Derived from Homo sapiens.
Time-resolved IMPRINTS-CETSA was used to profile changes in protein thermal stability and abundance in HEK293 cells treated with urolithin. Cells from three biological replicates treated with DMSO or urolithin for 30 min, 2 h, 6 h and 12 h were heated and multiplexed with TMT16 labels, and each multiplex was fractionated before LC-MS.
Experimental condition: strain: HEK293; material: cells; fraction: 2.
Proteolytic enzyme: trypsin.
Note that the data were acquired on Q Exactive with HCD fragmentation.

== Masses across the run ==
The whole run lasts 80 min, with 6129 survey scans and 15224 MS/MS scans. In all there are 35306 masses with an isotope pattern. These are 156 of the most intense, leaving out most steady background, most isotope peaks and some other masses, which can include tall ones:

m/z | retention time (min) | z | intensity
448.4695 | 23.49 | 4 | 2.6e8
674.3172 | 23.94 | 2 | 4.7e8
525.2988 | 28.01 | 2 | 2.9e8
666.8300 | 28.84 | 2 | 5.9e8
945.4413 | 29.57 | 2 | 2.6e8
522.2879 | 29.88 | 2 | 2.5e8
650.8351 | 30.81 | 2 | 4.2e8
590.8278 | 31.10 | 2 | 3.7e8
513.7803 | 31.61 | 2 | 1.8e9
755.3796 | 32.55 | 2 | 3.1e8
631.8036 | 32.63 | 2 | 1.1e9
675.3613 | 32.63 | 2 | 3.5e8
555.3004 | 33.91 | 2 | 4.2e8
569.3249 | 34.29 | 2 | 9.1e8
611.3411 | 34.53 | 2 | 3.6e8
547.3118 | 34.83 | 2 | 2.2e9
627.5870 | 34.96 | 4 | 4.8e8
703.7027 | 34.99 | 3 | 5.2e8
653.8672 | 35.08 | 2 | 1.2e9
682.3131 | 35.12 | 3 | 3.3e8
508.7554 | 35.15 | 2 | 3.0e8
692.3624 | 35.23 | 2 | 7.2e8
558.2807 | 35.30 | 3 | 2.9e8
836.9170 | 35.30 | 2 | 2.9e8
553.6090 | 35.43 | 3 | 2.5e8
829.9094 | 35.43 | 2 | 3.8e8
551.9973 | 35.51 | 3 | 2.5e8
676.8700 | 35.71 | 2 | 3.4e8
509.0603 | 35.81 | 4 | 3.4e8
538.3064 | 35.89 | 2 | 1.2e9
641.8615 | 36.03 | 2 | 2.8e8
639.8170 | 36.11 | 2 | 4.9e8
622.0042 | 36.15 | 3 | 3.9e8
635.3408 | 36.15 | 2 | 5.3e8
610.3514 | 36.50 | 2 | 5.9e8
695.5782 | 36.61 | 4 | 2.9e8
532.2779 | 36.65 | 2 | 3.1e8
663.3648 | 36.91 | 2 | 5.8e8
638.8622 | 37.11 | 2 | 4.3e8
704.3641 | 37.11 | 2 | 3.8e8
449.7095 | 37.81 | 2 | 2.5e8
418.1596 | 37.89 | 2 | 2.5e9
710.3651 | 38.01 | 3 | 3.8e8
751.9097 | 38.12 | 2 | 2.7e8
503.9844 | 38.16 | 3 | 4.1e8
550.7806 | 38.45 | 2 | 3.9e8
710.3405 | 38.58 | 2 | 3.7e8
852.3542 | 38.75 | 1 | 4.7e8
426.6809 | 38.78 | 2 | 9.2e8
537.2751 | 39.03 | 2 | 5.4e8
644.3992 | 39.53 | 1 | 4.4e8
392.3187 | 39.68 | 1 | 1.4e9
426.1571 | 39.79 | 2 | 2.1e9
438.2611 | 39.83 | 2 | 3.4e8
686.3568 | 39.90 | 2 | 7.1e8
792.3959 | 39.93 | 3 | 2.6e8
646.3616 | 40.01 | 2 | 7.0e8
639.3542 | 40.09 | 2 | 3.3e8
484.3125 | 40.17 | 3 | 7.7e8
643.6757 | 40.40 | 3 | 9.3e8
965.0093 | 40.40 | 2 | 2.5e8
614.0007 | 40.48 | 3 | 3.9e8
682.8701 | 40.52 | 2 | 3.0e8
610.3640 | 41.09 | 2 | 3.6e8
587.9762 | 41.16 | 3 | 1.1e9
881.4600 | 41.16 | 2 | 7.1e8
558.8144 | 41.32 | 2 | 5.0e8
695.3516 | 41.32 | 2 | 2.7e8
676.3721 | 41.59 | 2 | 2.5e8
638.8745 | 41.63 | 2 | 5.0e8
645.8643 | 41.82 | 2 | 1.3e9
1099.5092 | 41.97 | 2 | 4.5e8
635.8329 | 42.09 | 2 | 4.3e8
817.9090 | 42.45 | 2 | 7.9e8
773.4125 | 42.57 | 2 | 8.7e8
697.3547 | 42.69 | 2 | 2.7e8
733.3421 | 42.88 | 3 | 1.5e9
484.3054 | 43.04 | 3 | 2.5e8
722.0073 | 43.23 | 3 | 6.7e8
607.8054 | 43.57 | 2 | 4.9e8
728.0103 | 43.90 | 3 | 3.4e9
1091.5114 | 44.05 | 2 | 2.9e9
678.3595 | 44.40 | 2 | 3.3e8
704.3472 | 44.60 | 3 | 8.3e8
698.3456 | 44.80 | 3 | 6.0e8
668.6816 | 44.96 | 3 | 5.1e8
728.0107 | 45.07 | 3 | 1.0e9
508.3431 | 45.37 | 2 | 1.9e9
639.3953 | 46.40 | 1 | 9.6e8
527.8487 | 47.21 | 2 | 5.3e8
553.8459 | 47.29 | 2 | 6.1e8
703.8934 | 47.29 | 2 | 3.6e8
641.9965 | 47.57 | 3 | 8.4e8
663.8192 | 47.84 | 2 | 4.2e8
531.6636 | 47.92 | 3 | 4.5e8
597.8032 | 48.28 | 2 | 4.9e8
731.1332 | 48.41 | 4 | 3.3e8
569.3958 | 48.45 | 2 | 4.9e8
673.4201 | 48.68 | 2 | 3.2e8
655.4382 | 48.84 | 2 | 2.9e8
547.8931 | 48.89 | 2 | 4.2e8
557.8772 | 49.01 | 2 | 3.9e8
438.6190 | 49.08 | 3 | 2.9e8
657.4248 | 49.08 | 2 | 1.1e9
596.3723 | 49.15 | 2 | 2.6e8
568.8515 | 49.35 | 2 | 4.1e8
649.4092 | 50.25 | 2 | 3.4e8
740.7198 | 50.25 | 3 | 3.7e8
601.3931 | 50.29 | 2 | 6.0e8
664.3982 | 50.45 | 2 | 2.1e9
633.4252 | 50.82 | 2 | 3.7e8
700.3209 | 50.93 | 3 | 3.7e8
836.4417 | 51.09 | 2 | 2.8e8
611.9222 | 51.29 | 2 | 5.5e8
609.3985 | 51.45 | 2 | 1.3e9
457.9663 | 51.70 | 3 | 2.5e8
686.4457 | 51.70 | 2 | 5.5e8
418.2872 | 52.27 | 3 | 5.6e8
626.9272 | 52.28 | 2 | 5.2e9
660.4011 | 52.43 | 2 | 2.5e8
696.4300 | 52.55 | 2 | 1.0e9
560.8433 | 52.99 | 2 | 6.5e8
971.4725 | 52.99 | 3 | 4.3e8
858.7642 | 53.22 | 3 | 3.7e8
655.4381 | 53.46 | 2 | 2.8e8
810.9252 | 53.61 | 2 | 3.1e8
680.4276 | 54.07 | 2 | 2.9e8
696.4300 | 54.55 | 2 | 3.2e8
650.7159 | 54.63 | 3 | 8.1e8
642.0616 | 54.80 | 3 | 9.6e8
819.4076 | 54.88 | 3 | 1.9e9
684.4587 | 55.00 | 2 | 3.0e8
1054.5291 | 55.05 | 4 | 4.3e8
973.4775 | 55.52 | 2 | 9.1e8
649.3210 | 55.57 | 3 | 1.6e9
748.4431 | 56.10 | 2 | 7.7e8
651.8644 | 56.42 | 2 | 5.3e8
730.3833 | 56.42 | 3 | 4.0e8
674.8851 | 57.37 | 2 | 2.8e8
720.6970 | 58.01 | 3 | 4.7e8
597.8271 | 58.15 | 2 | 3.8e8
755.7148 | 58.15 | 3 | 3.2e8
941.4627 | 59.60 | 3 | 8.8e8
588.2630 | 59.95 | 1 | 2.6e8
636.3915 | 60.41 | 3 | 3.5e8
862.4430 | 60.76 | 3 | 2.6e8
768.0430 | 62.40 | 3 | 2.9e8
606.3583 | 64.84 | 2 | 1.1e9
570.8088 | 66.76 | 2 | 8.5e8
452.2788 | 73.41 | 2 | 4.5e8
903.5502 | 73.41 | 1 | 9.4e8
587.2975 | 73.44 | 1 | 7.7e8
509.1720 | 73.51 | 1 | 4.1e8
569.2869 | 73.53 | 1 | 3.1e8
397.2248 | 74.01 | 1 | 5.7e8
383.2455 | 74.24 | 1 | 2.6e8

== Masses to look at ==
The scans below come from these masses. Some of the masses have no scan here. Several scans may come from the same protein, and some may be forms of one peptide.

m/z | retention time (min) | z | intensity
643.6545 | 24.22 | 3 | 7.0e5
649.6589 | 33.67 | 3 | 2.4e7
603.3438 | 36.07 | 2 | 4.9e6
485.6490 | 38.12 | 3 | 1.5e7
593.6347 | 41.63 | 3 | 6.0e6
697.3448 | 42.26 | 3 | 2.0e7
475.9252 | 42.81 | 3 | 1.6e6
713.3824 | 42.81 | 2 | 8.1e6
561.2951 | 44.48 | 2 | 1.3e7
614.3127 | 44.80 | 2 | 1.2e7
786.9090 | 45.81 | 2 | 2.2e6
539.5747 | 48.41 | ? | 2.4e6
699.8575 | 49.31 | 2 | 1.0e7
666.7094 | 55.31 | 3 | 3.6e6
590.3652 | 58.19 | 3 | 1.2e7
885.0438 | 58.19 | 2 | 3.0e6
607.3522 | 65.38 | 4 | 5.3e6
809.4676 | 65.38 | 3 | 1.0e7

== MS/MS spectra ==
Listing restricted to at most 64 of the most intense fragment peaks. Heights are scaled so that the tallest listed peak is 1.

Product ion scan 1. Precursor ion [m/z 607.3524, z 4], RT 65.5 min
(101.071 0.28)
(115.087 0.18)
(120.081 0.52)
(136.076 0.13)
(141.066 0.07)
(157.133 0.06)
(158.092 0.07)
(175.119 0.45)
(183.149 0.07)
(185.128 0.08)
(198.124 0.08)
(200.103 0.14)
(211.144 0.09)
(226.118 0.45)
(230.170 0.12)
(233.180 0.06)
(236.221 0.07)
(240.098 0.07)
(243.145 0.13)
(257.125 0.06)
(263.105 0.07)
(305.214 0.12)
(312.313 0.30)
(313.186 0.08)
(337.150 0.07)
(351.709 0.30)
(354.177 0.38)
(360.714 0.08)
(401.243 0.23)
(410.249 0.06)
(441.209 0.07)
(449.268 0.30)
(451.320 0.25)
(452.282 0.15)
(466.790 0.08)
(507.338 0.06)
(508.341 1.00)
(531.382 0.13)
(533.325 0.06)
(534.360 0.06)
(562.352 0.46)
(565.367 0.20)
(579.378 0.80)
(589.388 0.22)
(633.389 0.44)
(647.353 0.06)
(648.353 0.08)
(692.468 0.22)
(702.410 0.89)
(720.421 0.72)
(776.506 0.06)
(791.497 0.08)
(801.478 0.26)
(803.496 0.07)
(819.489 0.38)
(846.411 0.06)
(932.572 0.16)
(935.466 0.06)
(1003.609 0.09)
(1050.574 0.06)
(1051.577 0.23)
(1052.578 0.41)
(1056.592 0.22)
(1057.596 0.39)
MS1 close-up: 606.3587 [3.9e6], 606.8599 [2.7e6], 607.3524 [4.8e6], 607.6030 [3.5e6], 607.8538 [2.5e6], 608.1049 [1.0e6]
Peak annotations:
ion	m/z
y1	451.32
y2	508.34
y3	579.38
y4	692.47
b2	449.27
b3	562.35
b4	633.39
b5	720.42
b6	819.49
b7	932.57
b8	1003.61
y5-NH3	803.50
b5-H2O	702.41
b6-H2O	801.48
a3	534.36
a6	791.50
internal LA-CO	157.13
internal LA	185.13
internal PQ-CO	198.12
internal AQ	200.10
internal PQ	226.12
internal QQ	257.13
internal LAQ	313.19
internal PQQ	354.18
internal SPQQ	441.21
Imm-Q	101.07
Imm-Y	136.08
whole tag	305.21
Interpretation: [TMTpro]-GSLASVLAQYSPQQLAGK[TMTpro]
Confidence in the match: 99%
From: Hydroxymethylglutaryl-CoA synthase, cytoplasmic (HMGCS1, Q01581)

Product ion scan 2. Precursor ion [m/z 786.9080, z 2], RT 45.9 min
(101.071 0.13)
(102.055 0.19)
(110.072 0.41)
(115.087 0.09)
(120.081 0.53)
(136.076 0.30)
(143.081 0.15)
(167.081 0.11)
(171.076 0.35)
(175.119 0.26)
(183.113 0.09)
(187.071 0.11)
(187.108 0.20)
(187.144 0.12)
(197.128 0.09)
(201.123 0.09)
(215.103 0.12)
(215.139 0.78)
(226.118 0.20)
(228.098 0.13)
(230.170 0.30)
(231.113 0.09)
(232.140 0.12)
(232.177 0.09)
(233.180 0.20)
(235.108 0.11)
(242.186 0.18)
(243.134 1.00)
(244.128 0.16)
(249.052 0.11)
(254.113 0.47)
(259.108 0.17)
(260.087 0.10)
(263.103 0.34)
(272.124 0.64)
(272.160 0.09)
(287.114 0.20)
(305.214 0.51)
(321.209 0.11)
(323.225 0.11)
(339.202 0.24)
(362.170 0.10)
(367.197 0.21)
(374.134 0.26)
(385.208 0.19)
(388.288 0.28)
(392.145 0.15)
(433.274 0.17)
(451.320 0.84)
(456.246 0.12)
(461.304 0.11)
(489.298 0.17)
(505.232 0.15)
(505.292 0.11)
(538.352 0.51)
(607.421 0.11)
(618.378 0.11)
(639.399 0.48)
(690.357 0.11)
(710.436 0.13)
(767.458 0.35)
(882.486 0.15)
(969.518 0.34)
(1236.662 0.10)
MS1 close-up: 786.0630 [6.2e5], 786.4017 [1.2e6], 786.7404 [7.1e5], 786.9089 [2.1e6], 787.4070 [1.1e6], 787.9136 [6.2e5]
Peak annotations:
ion	m/z
y1	451.32
y2	538.35
y3	639.40
y4	710.44
y5	767.46
y6	882.49
y7	969.52
b2	243.13
b4	505.23
a2	215.14
internal SDG	260.09
internal FDV	362.17
internal EFD-H2O	374.13
internal EFD	392.15
Imm-E	102.06
Imm-F	120.08
whole tag	305.21
Interpretation: LEFDVSDGATSK[TMTpro]
Confidence in the match: 99%
From: Transforming acidic coiled-coil-containing protein 3 (TACC3, Q9Y6A5)

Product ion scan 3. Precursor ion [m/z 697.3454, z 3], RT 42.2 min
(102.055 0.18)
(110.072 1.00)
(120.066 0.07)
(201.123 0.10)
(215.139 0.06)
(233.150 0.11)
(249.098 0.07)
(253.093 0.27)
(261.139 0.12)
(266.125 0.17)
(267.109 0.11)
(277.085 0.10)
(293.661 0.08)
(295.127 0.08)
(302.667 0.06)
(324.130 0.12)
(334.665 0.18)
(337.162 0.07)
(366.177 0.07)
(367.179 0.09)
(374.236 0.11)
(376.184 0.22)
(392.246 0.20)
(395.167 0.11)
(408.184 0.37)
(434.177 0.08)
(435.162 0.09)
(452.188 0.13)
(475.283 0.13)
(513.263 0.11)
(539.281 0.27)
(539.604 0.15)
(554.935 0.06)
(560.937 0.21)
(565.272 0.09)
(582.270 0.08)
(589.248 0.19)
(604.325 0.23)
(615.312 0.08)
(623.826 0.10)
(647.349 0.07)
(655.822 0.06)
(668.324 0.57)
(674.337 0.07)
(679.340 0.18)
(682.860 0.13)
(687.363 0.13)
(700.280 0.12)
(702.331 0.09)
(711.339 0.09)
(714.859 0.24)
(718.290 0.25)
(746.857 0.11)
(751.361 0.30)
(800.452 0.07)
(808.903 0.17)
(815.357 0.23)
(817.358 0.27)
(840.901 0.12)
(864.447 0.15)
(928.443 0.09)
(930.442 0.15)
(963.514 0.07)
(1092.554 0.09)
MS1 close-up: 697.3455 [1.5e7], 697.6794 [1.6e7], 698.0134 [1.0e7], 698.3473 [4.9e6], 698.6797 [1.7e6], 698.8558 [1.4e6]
Peak annotations:
ion	m/z
y1	120.07
y2	233.15
b1	392.25
b2	539.28
b3	668.32
b4	815.36
b5	928.44
b9++	711.34
b10++	746.86
y1-H2O	102.06
y2-H2O	215.14
b2-CH4SO	475.28
b3-CH4SO	604.33
b4-CH4SO	751.36
b5-CH4SO	864.45
b6-CH4SO	963.51
b7-CH4SO	1092.55
b9-H2O++	702.33
internal AHD	324.13
internal HQA	337.16
internal VEH	366.18
internal EHQ	395.17
internal QAHD	452.19
Imm-H	110.07
Interpretation: [TMTpro]-SM[Oxidation]EM[Oxidation]LVEHQAHDILT
Confidence in the match: 99%
From: 26S proteasome non-ATPase regulatory subunit 13 (PSMD13, Q9UNM6)

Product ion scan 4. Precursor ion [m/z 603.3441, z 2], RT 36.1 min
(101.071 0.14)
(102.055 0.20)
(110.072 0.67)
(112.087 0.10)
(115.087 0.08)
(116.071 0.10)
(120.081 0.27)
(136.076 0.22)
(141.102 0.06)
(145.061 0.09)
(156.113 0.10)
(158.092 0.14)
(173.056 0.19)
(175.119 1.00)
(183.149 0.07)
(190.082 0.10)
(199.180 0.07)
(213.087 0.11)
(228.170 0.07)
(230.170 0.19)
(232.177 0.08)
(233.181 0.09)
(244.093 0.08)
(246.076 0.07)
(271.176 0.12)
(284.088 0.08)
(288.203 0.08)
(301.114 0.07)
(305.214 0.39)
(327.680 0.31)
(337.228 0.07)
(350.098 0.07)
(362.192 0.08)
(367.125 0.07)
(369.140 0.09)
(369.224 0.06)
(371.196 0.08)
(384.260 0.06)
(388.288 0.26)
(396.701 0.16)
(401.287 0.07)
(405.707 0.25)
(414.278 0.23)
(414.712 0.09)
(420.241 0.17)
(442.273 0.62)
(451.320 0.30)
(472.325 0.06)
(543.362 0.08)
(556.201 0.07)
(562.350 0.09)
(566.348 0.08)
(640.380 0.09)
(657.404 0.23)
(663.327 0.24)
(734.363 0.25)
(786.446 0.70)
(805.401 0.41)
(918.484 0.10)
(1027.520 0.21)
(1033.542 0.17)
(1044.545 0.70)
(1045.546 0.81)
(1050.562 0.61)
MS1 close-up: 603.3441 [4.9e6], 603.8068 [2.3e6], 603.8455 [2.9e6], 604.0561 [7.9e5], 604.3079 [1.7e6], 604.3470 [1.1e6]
Peak annotations:
ion	m/z
y1	175.12
y2	288.20
y3	401.29
y4	472.33
y5	543.36
y6	657.40
y7	786.45
b1	420.24
b3	663.33
b4	734.36
b5	805.40
b6	918.48
y1-NH3	158.09
y2-NH3	271.18
y3-NH3	384.26
y6-NH3	640.38
Imm-E	102.06
Imm-R-NH3	112.09
whole tag	305.21
Interpretation: [TMTpro]-DENAALIR
Confidence in the match: 99%
From: Protein phosphatase 1 regulatory subunit 12C (PPP1R12C, Q9BZL4)

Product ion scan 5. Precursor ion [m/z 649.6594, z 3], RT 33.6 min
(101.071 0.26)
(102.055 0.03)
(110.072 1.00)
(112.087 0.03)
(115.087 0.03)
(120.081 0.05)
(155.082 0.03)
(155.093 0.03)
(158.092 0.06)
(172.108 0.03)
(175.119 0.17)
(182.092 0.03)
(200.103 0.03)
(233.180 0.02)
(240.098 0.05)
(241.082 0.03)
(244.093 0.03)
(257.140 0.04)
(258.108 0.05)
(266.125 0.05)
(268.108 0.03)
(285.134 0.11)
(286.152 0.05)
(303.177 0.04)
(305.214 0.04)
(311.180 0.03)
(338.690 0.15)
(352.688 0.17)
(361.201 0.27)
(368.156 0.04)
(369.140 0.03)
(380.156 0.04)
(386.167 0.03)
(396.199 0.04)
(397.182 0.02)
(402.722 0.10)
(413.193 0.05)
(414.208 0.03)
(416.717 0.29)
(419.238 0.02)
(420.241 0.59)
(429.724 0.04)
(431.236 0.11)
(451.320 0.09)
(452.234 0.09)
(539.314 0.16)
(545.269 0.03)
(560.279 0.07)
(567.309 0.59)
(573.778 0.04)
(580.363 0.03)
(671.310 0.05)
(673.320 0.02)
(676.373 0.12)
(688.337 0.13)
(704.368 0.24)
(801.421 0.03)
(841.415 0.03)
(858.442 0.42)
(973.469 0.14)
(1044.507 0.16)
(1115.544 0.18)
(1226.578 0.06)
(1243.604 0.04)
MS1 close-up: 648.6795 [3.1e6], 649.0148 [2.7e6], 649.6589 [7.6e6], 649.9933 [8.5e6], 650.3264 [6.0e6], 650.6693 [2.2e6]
Peak annotations:
ion	m/z
y1	175.12
y2	303.18
y3	431.24
y4	560.28
y5	688.34
y6	801.42
y7	858.44
y7++	429.72
y8	973.47
y9	1044.51
y10	1115.54
y11	1243.60
b1	420.24
b2	567.31
b3	704.37
b3++	352.69
b4++	416.72
b5++	452.23
b7++	545.27
b8++	573.78
y1-NH3	158.09
y2-NH3	286.15
y3-NH3	414.21
y5-NH3	671.31
y7-NH3	841.42
y11-NH3	1226.58
a2	539.31
a3	676.37
internal QA-CO	172.11
internal QA	200.10
internal QE-H2O	240.10
internal ADG	244.09
internal FH-CO	257.14
internal QE	258.11
internal HQ	266.13
internal FH	285.13
internal QEQ-H2O	368.16
internal QEQ	386.17
internal FHQ	413.19
Imm-Q	101.07
Imm-E	102.06
Imm-H	110.07
Imm-R-NH3	112.09
Imm-F	120.08
whole tag	305.21
Interpretation: [TMTpro]-DFHQAADGIQEQQR
Confidence in the match: 99%
From: Adenylosuccinate synthetase isozyme 2 (ADSS2, P30520)

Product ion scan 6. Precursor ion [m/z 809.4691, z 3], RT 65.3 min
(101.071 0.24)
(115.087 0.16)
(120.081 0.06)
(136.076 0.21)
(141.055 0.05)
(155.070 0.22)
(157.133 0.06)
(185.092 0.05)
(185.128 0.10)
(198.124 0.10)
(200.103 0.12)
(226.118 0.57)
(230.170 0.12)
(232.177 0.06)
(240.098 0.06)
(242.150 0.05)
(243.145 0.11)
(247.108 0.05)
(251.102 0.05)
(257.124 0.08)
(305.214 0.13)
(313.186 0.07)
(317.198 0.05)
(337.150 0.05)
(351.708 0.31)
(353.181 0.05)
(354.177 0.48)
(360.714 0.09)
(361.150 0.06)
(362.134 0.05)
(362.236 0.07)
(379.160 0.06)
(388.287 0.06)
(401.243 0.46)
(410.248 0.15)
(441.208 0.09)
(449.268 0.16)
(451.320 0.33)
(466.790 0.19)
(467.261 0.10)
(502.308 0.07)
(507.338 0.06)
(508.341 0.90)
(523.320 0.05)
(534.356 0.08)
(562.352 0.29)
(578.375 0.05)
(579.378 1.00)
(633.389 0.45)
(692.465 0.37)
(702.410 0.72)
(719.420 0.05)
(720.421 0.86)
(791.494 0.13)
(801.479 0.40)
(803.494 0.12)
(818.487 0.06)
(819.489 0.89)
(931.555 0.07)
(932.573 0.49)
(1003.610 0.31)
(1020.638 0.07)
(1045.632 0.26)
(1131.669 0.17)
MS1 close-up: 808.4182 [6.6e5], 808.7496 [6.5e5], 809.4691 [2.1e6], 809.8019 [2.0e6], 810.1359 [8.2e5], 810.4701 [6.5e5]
Same neutral mass as scan 1, at another charge and at about the same time. Shared peaks include that scan's b5, b6, b7, b8, y1, y2, y3 and y4.
Peak annotations:
ion	m/z
y1	451.32
y2	508.34
y3	579.38
y4	692.47
y7	1045.63
y7++	523.32
b1	362.24
b2	449.27
b3	562.35
b4	633.39
b5	720.42
b6	819.49
b7	932.57
b8	1003.61
b9	1131.67
y5-NH3	803.49
y6-NH3	931.56
b5-H2O	702.41
b6-H2O	801.48
a3	534.36
a6	791.49
internal LA-CO	157.13
internal SP	185.09
internal LA	185.13
internal PQ-CO	198.12
internal AQ	200.10
internal PQ	226.12
internal QL	242.15
internal YS	251.10
internal QQ	257.12
internal LAQ	313.19
internal PQQ	354.18
internal QYS-H2O	361.15
internal QYS	379.16
internal SPQQ	441.21
internal PQQL	467.26
Imm-Q	101.07
Imm-Y	136.08
whole tag	305.21
Interpretation: [TMTpro]-GSLASVLAQYSPQQLAGK[TMTpro]
Confidence in the match: 99%
From: Hydroxymethylglutaryl-CoA synthase, cytoplasmic (HMGCS1, Q01581)

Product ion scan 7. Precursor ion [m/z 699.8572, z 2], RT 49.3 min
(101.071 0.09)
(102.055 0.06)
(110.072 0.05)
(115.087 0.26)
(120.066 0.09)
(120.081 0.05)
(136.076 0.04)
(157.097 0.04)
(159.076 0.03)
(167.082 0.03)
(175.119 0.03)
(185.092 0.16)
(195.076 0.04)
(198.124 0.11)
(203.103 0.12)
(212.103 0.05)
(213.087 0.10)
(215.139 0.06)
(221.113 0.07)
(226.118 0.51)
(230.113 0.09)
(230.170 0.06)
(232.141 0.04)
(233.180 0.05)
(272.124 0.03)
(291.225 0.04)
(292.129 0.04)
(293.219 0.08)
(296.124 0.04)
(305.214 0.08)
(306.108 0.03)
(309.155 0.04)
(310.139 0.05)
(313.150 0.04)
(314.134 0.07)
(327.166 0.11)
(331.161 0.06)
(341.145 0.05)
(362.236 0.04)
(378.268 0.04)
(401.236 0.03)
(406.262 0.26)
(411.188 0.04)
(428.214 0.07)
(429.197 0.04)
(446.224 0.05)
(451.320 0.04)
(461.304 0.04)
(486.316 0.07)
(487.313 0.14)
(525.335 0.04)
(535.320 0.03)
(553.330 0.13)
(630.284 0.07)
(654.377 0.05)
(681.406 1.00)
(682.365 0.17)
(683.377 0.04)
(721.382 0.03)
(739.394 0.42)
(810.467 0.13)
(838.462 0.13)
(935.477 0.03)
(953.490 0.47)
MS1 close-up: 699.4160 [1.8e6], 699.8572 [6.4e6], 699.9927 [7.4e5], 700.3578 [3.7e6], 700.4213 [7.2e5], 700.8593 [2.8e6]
Peak annotations:
ion	m/z
y1	120.07
y2	221.11
y4	446.22
b1	406.26
b2	553.33
b4	739.39
b5	838.46
b6	953.49
y1-H2O	102.06
y2-H2O	203.10
y3-H2O	331.16
y4-H2O	428.21
y4-NH3	429.20
b2-H2O	535.32
b4-H2O	721.38
b6-H2O	935.48
a1	378.27
a2	525.34
a3	654.38
a5	810.47
internal GVD	272.12
internal PQT-H2O	309.16
internal PQT	327.17
internal DPQ	341.15
Imm-Q	101.07
Imm-F	120.08
whole tag	305.21
Interpretation: [TMTpro]-TFEGVDPQTT
Confidence in the match: 99%
From: Rab GDP dissociation inhibitor alpha (GDI1, P31150)

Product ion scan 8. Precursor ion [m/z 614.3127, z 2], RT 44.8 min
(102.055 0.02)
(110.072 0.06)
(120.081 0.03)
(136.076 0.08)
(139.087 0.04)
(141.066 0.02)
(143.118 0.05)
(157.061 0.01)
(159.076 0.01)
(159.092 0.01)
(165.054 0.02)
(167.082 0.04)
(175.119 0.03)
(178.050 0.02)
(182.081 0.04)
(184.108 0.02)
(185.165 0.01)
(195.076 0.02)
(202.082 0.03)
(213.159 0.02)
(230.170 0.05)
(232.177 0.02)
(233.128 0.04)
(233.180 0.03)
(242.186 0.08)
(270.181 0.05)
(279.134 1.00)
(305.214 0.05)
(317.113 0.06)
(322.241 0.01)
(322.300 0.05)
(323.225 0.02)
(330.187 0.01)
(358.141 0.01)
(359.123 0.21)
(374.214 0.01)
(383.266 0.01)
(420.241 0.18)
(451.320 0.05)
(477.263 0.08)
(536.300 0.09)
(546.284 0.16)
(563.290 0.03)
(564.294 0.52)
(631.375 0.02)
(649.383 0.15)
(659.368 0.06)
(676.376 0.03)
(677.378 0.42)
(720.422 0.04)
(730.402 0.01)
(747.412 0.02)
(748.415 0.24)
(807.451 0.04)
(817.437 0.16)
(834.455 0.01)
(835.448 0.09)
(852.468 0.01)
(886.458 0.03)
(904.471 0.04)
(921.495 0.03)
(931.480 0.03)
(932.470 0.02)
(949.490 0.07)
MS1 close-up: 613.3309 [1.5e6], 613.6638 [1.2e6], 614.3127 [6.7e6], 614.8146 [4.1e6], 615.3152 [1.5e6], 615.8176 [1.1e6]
Peak annotations:
ion	m/z
y1	182.08
y2	279.13
b1	420.24
b2	477.26
b3	564.29
b4	677.38
b5	748.42
b6	835.45
b7	949.49
b3-H2O	546.28
b4-H2O	659.37
b5-H2O	730.40
b6-H2O	817.44
b7-H2O	931.48
b7-NH3	932.47
a3	536.30
a4	649.38
a5	720.42
a6	807.45
a7	921.50
internal AS-H2O	141.07
internal AS	159.08
internal SN	202.08
Imm-Y	136.08
whole tag	305.21
Interpretation: [TMTpro]-DGSLASNPY
Confidence in the match: 99%
From: Ubiquitin-associated protein 2-like (UBAP2L, Q14157)

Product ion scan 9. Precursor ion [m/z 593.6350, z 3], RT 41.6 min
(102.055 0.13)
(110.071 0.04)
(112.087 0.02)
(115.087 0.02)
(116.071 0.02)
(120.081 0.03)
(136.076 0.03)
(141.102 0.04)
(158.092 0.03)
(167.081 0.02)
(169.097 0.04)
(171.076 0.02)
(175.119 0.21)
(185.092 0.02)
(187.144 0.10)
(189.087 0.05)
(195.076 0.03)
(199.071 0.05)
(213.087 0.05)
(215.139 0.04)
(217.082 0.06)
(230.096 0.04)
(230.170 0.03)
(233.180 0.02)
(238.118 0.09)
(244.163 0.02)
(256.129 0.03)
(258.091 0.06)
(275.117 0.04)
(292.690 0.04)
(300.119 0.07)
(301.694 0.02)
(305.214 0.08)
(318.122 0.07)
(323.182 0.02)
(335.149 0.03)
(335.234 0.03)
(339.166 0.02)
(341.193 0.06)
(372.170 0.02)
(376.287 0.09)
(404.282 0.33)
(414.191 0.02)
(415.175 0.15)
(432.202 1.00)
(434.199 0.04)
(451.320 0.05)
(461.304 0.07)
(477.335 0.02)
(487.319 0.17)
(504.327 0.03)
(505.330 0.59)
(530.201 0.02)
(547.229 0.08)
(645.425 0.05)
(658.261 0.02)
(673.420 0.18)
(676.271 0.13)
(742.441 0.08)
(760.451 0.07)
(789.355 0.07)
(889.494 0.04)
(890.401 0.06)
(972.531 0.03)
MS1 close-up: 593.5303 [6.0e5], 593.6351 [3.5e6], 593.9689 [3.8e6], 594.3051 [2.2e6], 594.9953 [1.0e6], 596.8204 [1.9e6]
Peak annotations:
ion	m/z
y1	175.12
y2	335.15
y3	432.20
y4	547.23
y5	676.27
y6	789.36
y7	890.40
b1	404.28
b2	505.33
b4	673.42
b5	760.45
b6	889.49
y1-NH3	158.09
y2-NH3	318.12
y3-H2O	414.19
y3-NH3	415.18
y4-NH3	530.20
y5-H2O	658.26
b2-H2O	487.32
b5-H2O	742.44
b7-H2O	972.53
a1	376.29
a2	477.34
a4	645.43
internal PA-CO	141.10
internal PA	169.10
internal DP-CO	185.09
internal TL-CO	187.14
internal SE-CO	189.09
internal SE-H2O	199.07
internal DP	213.09
internal TL	215.14
internal SE	217.08
internal PC[Carbamidomethyl]-CO	230.10
internal PAS-H2O	238.12
internal PAS	256.13
internal PC[Carbamidomethyl]	258.09
Imm-E	102.06
Imm-R-NH3	112.09
whole tag	305.21
Interpretation: [TMTpro]-VTPASETLEDPC[Carbamidomethyl]R
Confidence in the match: 99%
From: Transforming acidic coiled-coil-containing protein 3 (TACC3, Q9Y6A5)

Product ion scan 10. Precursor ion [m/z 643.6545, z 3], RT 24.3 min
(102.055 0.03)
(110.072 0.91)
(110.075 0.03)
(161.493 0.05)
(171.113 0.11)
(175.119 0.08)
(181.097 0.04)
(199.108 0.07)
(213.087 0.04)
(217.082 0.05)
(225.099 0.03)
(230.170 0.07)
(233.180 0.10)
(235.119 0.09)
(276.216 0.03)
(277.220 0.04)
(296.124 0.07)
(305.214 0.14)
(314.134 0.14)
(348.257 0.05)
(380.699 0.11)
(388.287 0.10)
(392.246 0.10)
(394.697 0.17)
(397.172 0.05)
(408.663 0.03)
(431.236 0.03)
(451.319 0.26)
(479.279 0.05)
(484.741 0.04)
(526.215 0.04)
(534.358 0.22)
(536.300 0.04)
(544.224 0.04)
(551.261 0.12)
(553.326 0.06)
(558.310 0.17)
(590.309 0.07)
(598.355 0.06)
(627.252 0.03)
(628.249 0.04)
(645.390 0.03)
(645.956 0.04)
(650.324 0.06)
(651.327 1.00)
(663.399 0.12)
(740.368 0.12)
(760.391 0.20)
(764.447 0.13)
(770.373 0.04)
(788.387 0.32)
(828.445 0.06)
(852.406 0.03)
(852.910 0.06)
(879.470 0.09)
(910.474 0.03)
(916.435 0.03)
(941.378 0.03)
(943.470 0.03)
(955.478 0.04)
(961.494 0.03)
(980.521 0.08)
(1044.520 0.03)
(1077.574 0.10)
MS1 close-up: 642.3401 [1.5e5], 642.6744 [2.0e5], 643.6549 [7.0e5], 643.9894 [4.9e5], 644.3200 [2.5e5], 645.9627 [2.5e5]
Peak annotations:
ion	m/z
y1	451.32
y2	598.36
y4	828.45
y5	943.47
y6	1044.52
b1	392.25
b2	479.28
b3	536.30
b4	651.33
b5	788.39
b5++	394.70
b8++	551.26
y2-CH4SO	534.36
y3-CH4SO	663.40
y4-CH4SO	764.45
y5-CH4SO	879.47
y6-CH4SO	980.52
y7-CH4SO	1077.57
b5-H2O	770.37
b7-H2O++	484.74
a5	760.39
internal PT-CO	171.11
internal PT-H2O	181.10
internal PT	199.11
internal TD	217.08
internal HP	235.12
internal PTD-H2O	296.12
internal PTD	314.13
internal PTDTE	544.22
Imm-E	102.06
Imm-H	110.07
whole tag	305.21
Interpretation: [TMTpro]-SSGDHPTDTEM[Oxidation]K[TMTpro]
Confidence in the match: 99%
From: Peptidyl-prolyl cis-trans isomerase FKBP4 (FKBP4, Q02790)

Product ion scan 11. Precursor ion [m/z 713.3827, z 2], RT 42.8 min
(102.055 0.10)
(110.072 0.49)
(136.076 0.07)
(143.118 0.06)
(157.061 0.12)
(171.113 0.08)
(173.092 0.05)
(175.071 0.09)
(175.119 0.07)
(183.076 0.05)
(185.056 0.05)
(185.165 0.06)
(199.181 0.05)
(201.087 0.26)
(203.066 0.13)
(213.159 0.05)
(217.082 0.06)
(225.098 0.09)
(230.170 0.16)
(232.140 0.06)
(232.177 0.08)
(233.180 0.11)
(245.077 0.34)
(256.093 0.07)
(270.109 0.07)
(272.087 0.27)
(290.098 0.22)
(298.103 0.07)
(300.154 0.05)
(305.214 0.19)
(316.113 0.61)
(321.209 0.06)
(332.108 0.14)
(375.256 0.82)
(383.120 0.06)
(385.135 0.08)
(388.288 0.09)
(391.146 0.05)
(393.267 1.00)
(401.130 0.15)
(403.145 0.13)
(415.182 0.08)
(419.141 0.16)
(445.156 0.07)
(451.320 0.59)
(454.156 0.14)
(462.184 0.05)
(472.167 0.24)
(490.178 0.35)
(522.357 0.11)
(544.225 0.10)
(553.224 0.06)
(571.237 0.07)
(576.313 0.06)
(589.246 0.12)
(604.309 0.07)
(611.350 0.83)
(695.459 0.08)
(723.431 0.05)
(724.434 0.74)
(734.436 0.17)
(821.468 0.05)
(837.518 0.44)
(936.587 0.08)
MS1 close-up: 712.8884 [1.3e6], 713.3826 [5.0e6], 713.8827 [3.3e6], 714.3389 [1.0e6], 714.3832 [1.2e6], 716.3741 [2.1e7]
Peak annotations:
ion	m/z
y1	451.32
y2	611.35
y3	724.43
y4	837.52
y5	936.59
b2	175.07
b3	290.10
b4	419.14
b5	490.18
b6	589.25
b2-H2O	157.06
b3-H2O	272.09
b4-H2O	401.13
b5-H2O	472.17
b6-H2O	571.24
a4	391.15
a5	462.18
internal DEA-H2O	298.10
internal EAV	300.15
internal DEA	316.11
internal SDE	332.11
internal SDEA	403.15
internal DEAV	415.18
Imm-E	102.06
whole tag	305.21
Interpretation: SSDEAVILC[Carbamidomethyl]K[TMTpro]
Confidence in the match: 99%
From: 26S proteasome non-ATPase regulatory subunit 13 (PSMD13, Q9UNM6)

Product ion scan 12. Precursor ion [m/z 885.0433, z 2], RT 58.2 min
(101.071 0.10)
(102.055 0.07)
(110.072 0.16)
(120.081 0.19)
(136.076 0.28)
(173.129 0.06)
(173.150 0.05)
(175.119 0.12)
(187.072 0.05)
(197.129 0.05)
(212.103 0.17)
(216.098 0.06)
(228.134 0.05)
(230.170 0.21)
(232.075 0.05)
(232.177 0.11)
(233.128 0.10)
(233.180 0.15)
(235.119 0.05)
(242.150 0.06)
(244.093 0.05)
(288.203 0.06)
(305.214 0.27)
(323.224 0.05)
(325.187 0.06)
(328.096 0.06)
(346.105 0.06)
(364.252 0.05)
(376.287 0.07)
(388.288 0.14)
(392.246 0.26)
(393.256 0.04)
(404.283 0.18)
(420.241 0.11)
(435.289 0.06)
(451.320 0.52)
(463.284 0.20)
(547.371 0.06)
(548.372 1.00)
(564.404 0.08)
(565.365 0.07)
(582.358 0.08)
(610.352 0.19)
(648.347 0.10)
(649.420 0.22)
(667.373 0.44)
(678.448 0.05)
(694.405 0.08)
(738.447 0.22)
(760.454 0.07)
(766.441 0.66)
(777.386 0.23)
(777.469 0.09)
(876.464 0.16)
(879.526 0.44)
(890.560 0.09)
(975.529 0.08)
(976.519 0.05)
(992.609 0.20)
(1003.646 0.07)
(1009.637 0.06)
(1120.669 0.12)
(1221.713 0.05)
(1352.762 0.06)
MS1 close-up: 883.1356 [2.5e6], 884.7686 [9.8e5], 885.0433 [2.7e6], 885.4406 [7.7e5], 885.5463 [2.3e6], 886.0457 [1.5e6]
Peak annotations:
ion	m/z
y1	451.32
y2	548.37
y3	649.42
y5	890.56
y6	1003.65
b1	392.25
b2	463.28
b3	610.35
b4	667.37
b5	766.44
b6	879.53
b7	992.61
b8	1120.67
b9	1221.71
y4-NH3	760.45
a1	364.25
a2	435.29
a3	582.36
a5	738.45
internal LQ	242.15
Imm-Q	101.07
Imm-F	120.08
whole tag	305.21
Interpretation: [TMTpro]-SAFGVILQTPK[TMTpro]
Confidence in the match: 99%
From: Splicing factor 3B subunit 4 (SF3B4, Q15427)

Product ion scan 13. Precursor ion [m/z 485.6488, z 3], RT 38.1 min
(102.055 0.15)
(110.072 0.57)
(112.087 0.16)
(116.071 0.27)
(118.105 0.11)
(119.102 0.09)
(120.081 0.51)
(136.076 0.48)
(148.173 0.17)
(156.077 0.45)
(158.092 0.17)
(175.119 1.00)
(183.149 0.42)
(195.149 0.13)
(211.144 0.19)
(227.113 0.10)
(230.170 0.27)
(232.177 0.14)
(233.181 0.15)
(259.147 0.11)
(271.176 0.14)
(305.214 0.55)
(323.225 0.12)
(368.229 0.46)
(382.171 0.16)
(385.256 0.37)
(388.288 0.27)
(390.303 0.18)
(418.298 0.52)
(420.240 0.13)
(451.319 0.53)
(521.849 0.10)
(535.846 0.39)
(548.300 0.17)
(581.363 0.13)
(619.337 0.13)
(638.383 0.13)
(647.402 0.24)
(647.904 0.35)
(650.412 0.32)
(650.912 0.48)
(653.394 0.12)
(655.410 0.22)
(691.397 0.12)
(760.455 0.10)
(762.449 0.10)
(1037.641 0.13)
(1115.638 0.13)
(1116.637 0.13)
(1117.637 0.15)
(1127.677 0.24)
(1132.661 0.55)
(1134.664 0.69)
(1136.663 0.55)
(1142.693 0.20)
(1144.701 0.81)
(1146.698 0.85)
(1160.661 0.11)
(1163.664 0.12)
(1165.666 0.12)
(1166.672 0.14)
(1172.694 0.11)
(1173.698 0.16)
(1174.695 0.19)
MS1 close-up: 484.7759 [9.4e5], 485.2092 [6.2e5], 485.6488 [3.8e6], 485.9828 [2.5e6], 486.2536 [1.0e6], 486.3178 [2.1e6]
Peak annotations:
ion	m/z
y1	175.12
y3	385.26
y6	1037.64
b1	418.30
b2	581.36
b3	638.38
b4++	535.85
y1-NH3	158.09
y2-NH3	271.18
y3-NH3	368.23
a1	390.30
internal YGK[TMTpro]	653.39
Imm-R-NH3	112.09
Imm-Y	136.08
whole tag	305.21
Interpretation: [TMTpro]-LYGK[TMTpro]PIR
Confidence in the match: 95%
From: Splicing factor 3B subunit 4 (SF3B4, Q15427)

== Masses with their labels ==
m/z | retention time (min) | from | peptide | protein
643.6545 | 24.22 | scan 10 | [TMTpro]-SSGDHPTDTEM[Oxidation]K[TMTpro] | FKBP4
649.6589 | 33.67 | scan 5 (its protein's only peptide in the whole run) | [TMTpro]-DFHQAADGIQEQQR | ADSS2 (rests on one peptide)
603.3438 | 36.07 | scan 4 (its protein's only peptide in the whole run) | [TMTpro]-DENAALIR | PPP1R12C (rests on one peptide)
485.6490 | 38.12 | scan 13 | [TMTpro]-LYGK[TMTpro]PIR | SF3B4
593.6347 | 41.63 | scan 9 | [TMTpro]-VTPASETLEDPC[Carbamidomethyl]R | TACC3
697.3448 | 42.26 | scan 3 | [TMTpro]-SM[Oxidation]EM[Oxidation]LVEHQAHDILT | PSMD13
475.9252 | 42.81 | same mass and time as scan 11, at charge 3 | SSDEAVILC[Carbamidomethyl]K[TMTpro] | PSMD13
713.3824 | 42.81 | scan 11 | SSDEAVILC[Carbamidomethyl]K[TMTpro] | PSMD13
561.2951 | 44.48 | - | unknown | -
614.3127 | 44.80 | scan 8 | [TMTpro]-DGSLASNPY | UBAP2L
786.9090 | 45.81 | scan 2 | LEFDVSDGATSK[TMTpro] | TACC3
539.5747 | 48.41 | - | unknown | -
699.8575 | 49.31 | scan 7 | [TMTpro]-TFEGVDPQTT | GDI1
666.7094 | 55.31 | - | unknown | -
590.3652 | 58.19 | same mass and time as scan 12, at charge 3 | [TMTpro]-SAFGVILQTPK[TMTpro] | SF3B4
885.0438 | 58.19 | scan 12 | [TMTpro]-SAFGVILQTPK[TMTpro] | SF3B4
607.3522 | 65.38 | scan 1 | [TMTpro]-GSLASVLAQYSPQQLAGK[TMTpro] | HMGCS1
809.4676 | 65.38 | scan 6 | [TMTpro]-GSLASVLAQYSPQQLAGK[TMTpro] | HMGCS1

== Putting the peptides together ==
- Scans 2 and 9: 2 peptides of Transforming acidic coiled-coil-containing protein 3 (TACC3, Q9Y6A5). These scans cover residues 195-207 and 338-349 of its 838 residues.
- Scans 3 and 11: 2 peptides of 26S proteasome non-ATPase regulatory subunit 13 (PSMD13, Q9UNM6). These scans cover residues 106-115 and 362-376 of its 376 residues.
- Scans 12 and 13: 2 peptides of Splicing factor 3B subunit 4 (SF3B4, Q15427). These scans cover residues 79-85 and 121-131 of its 424 residues.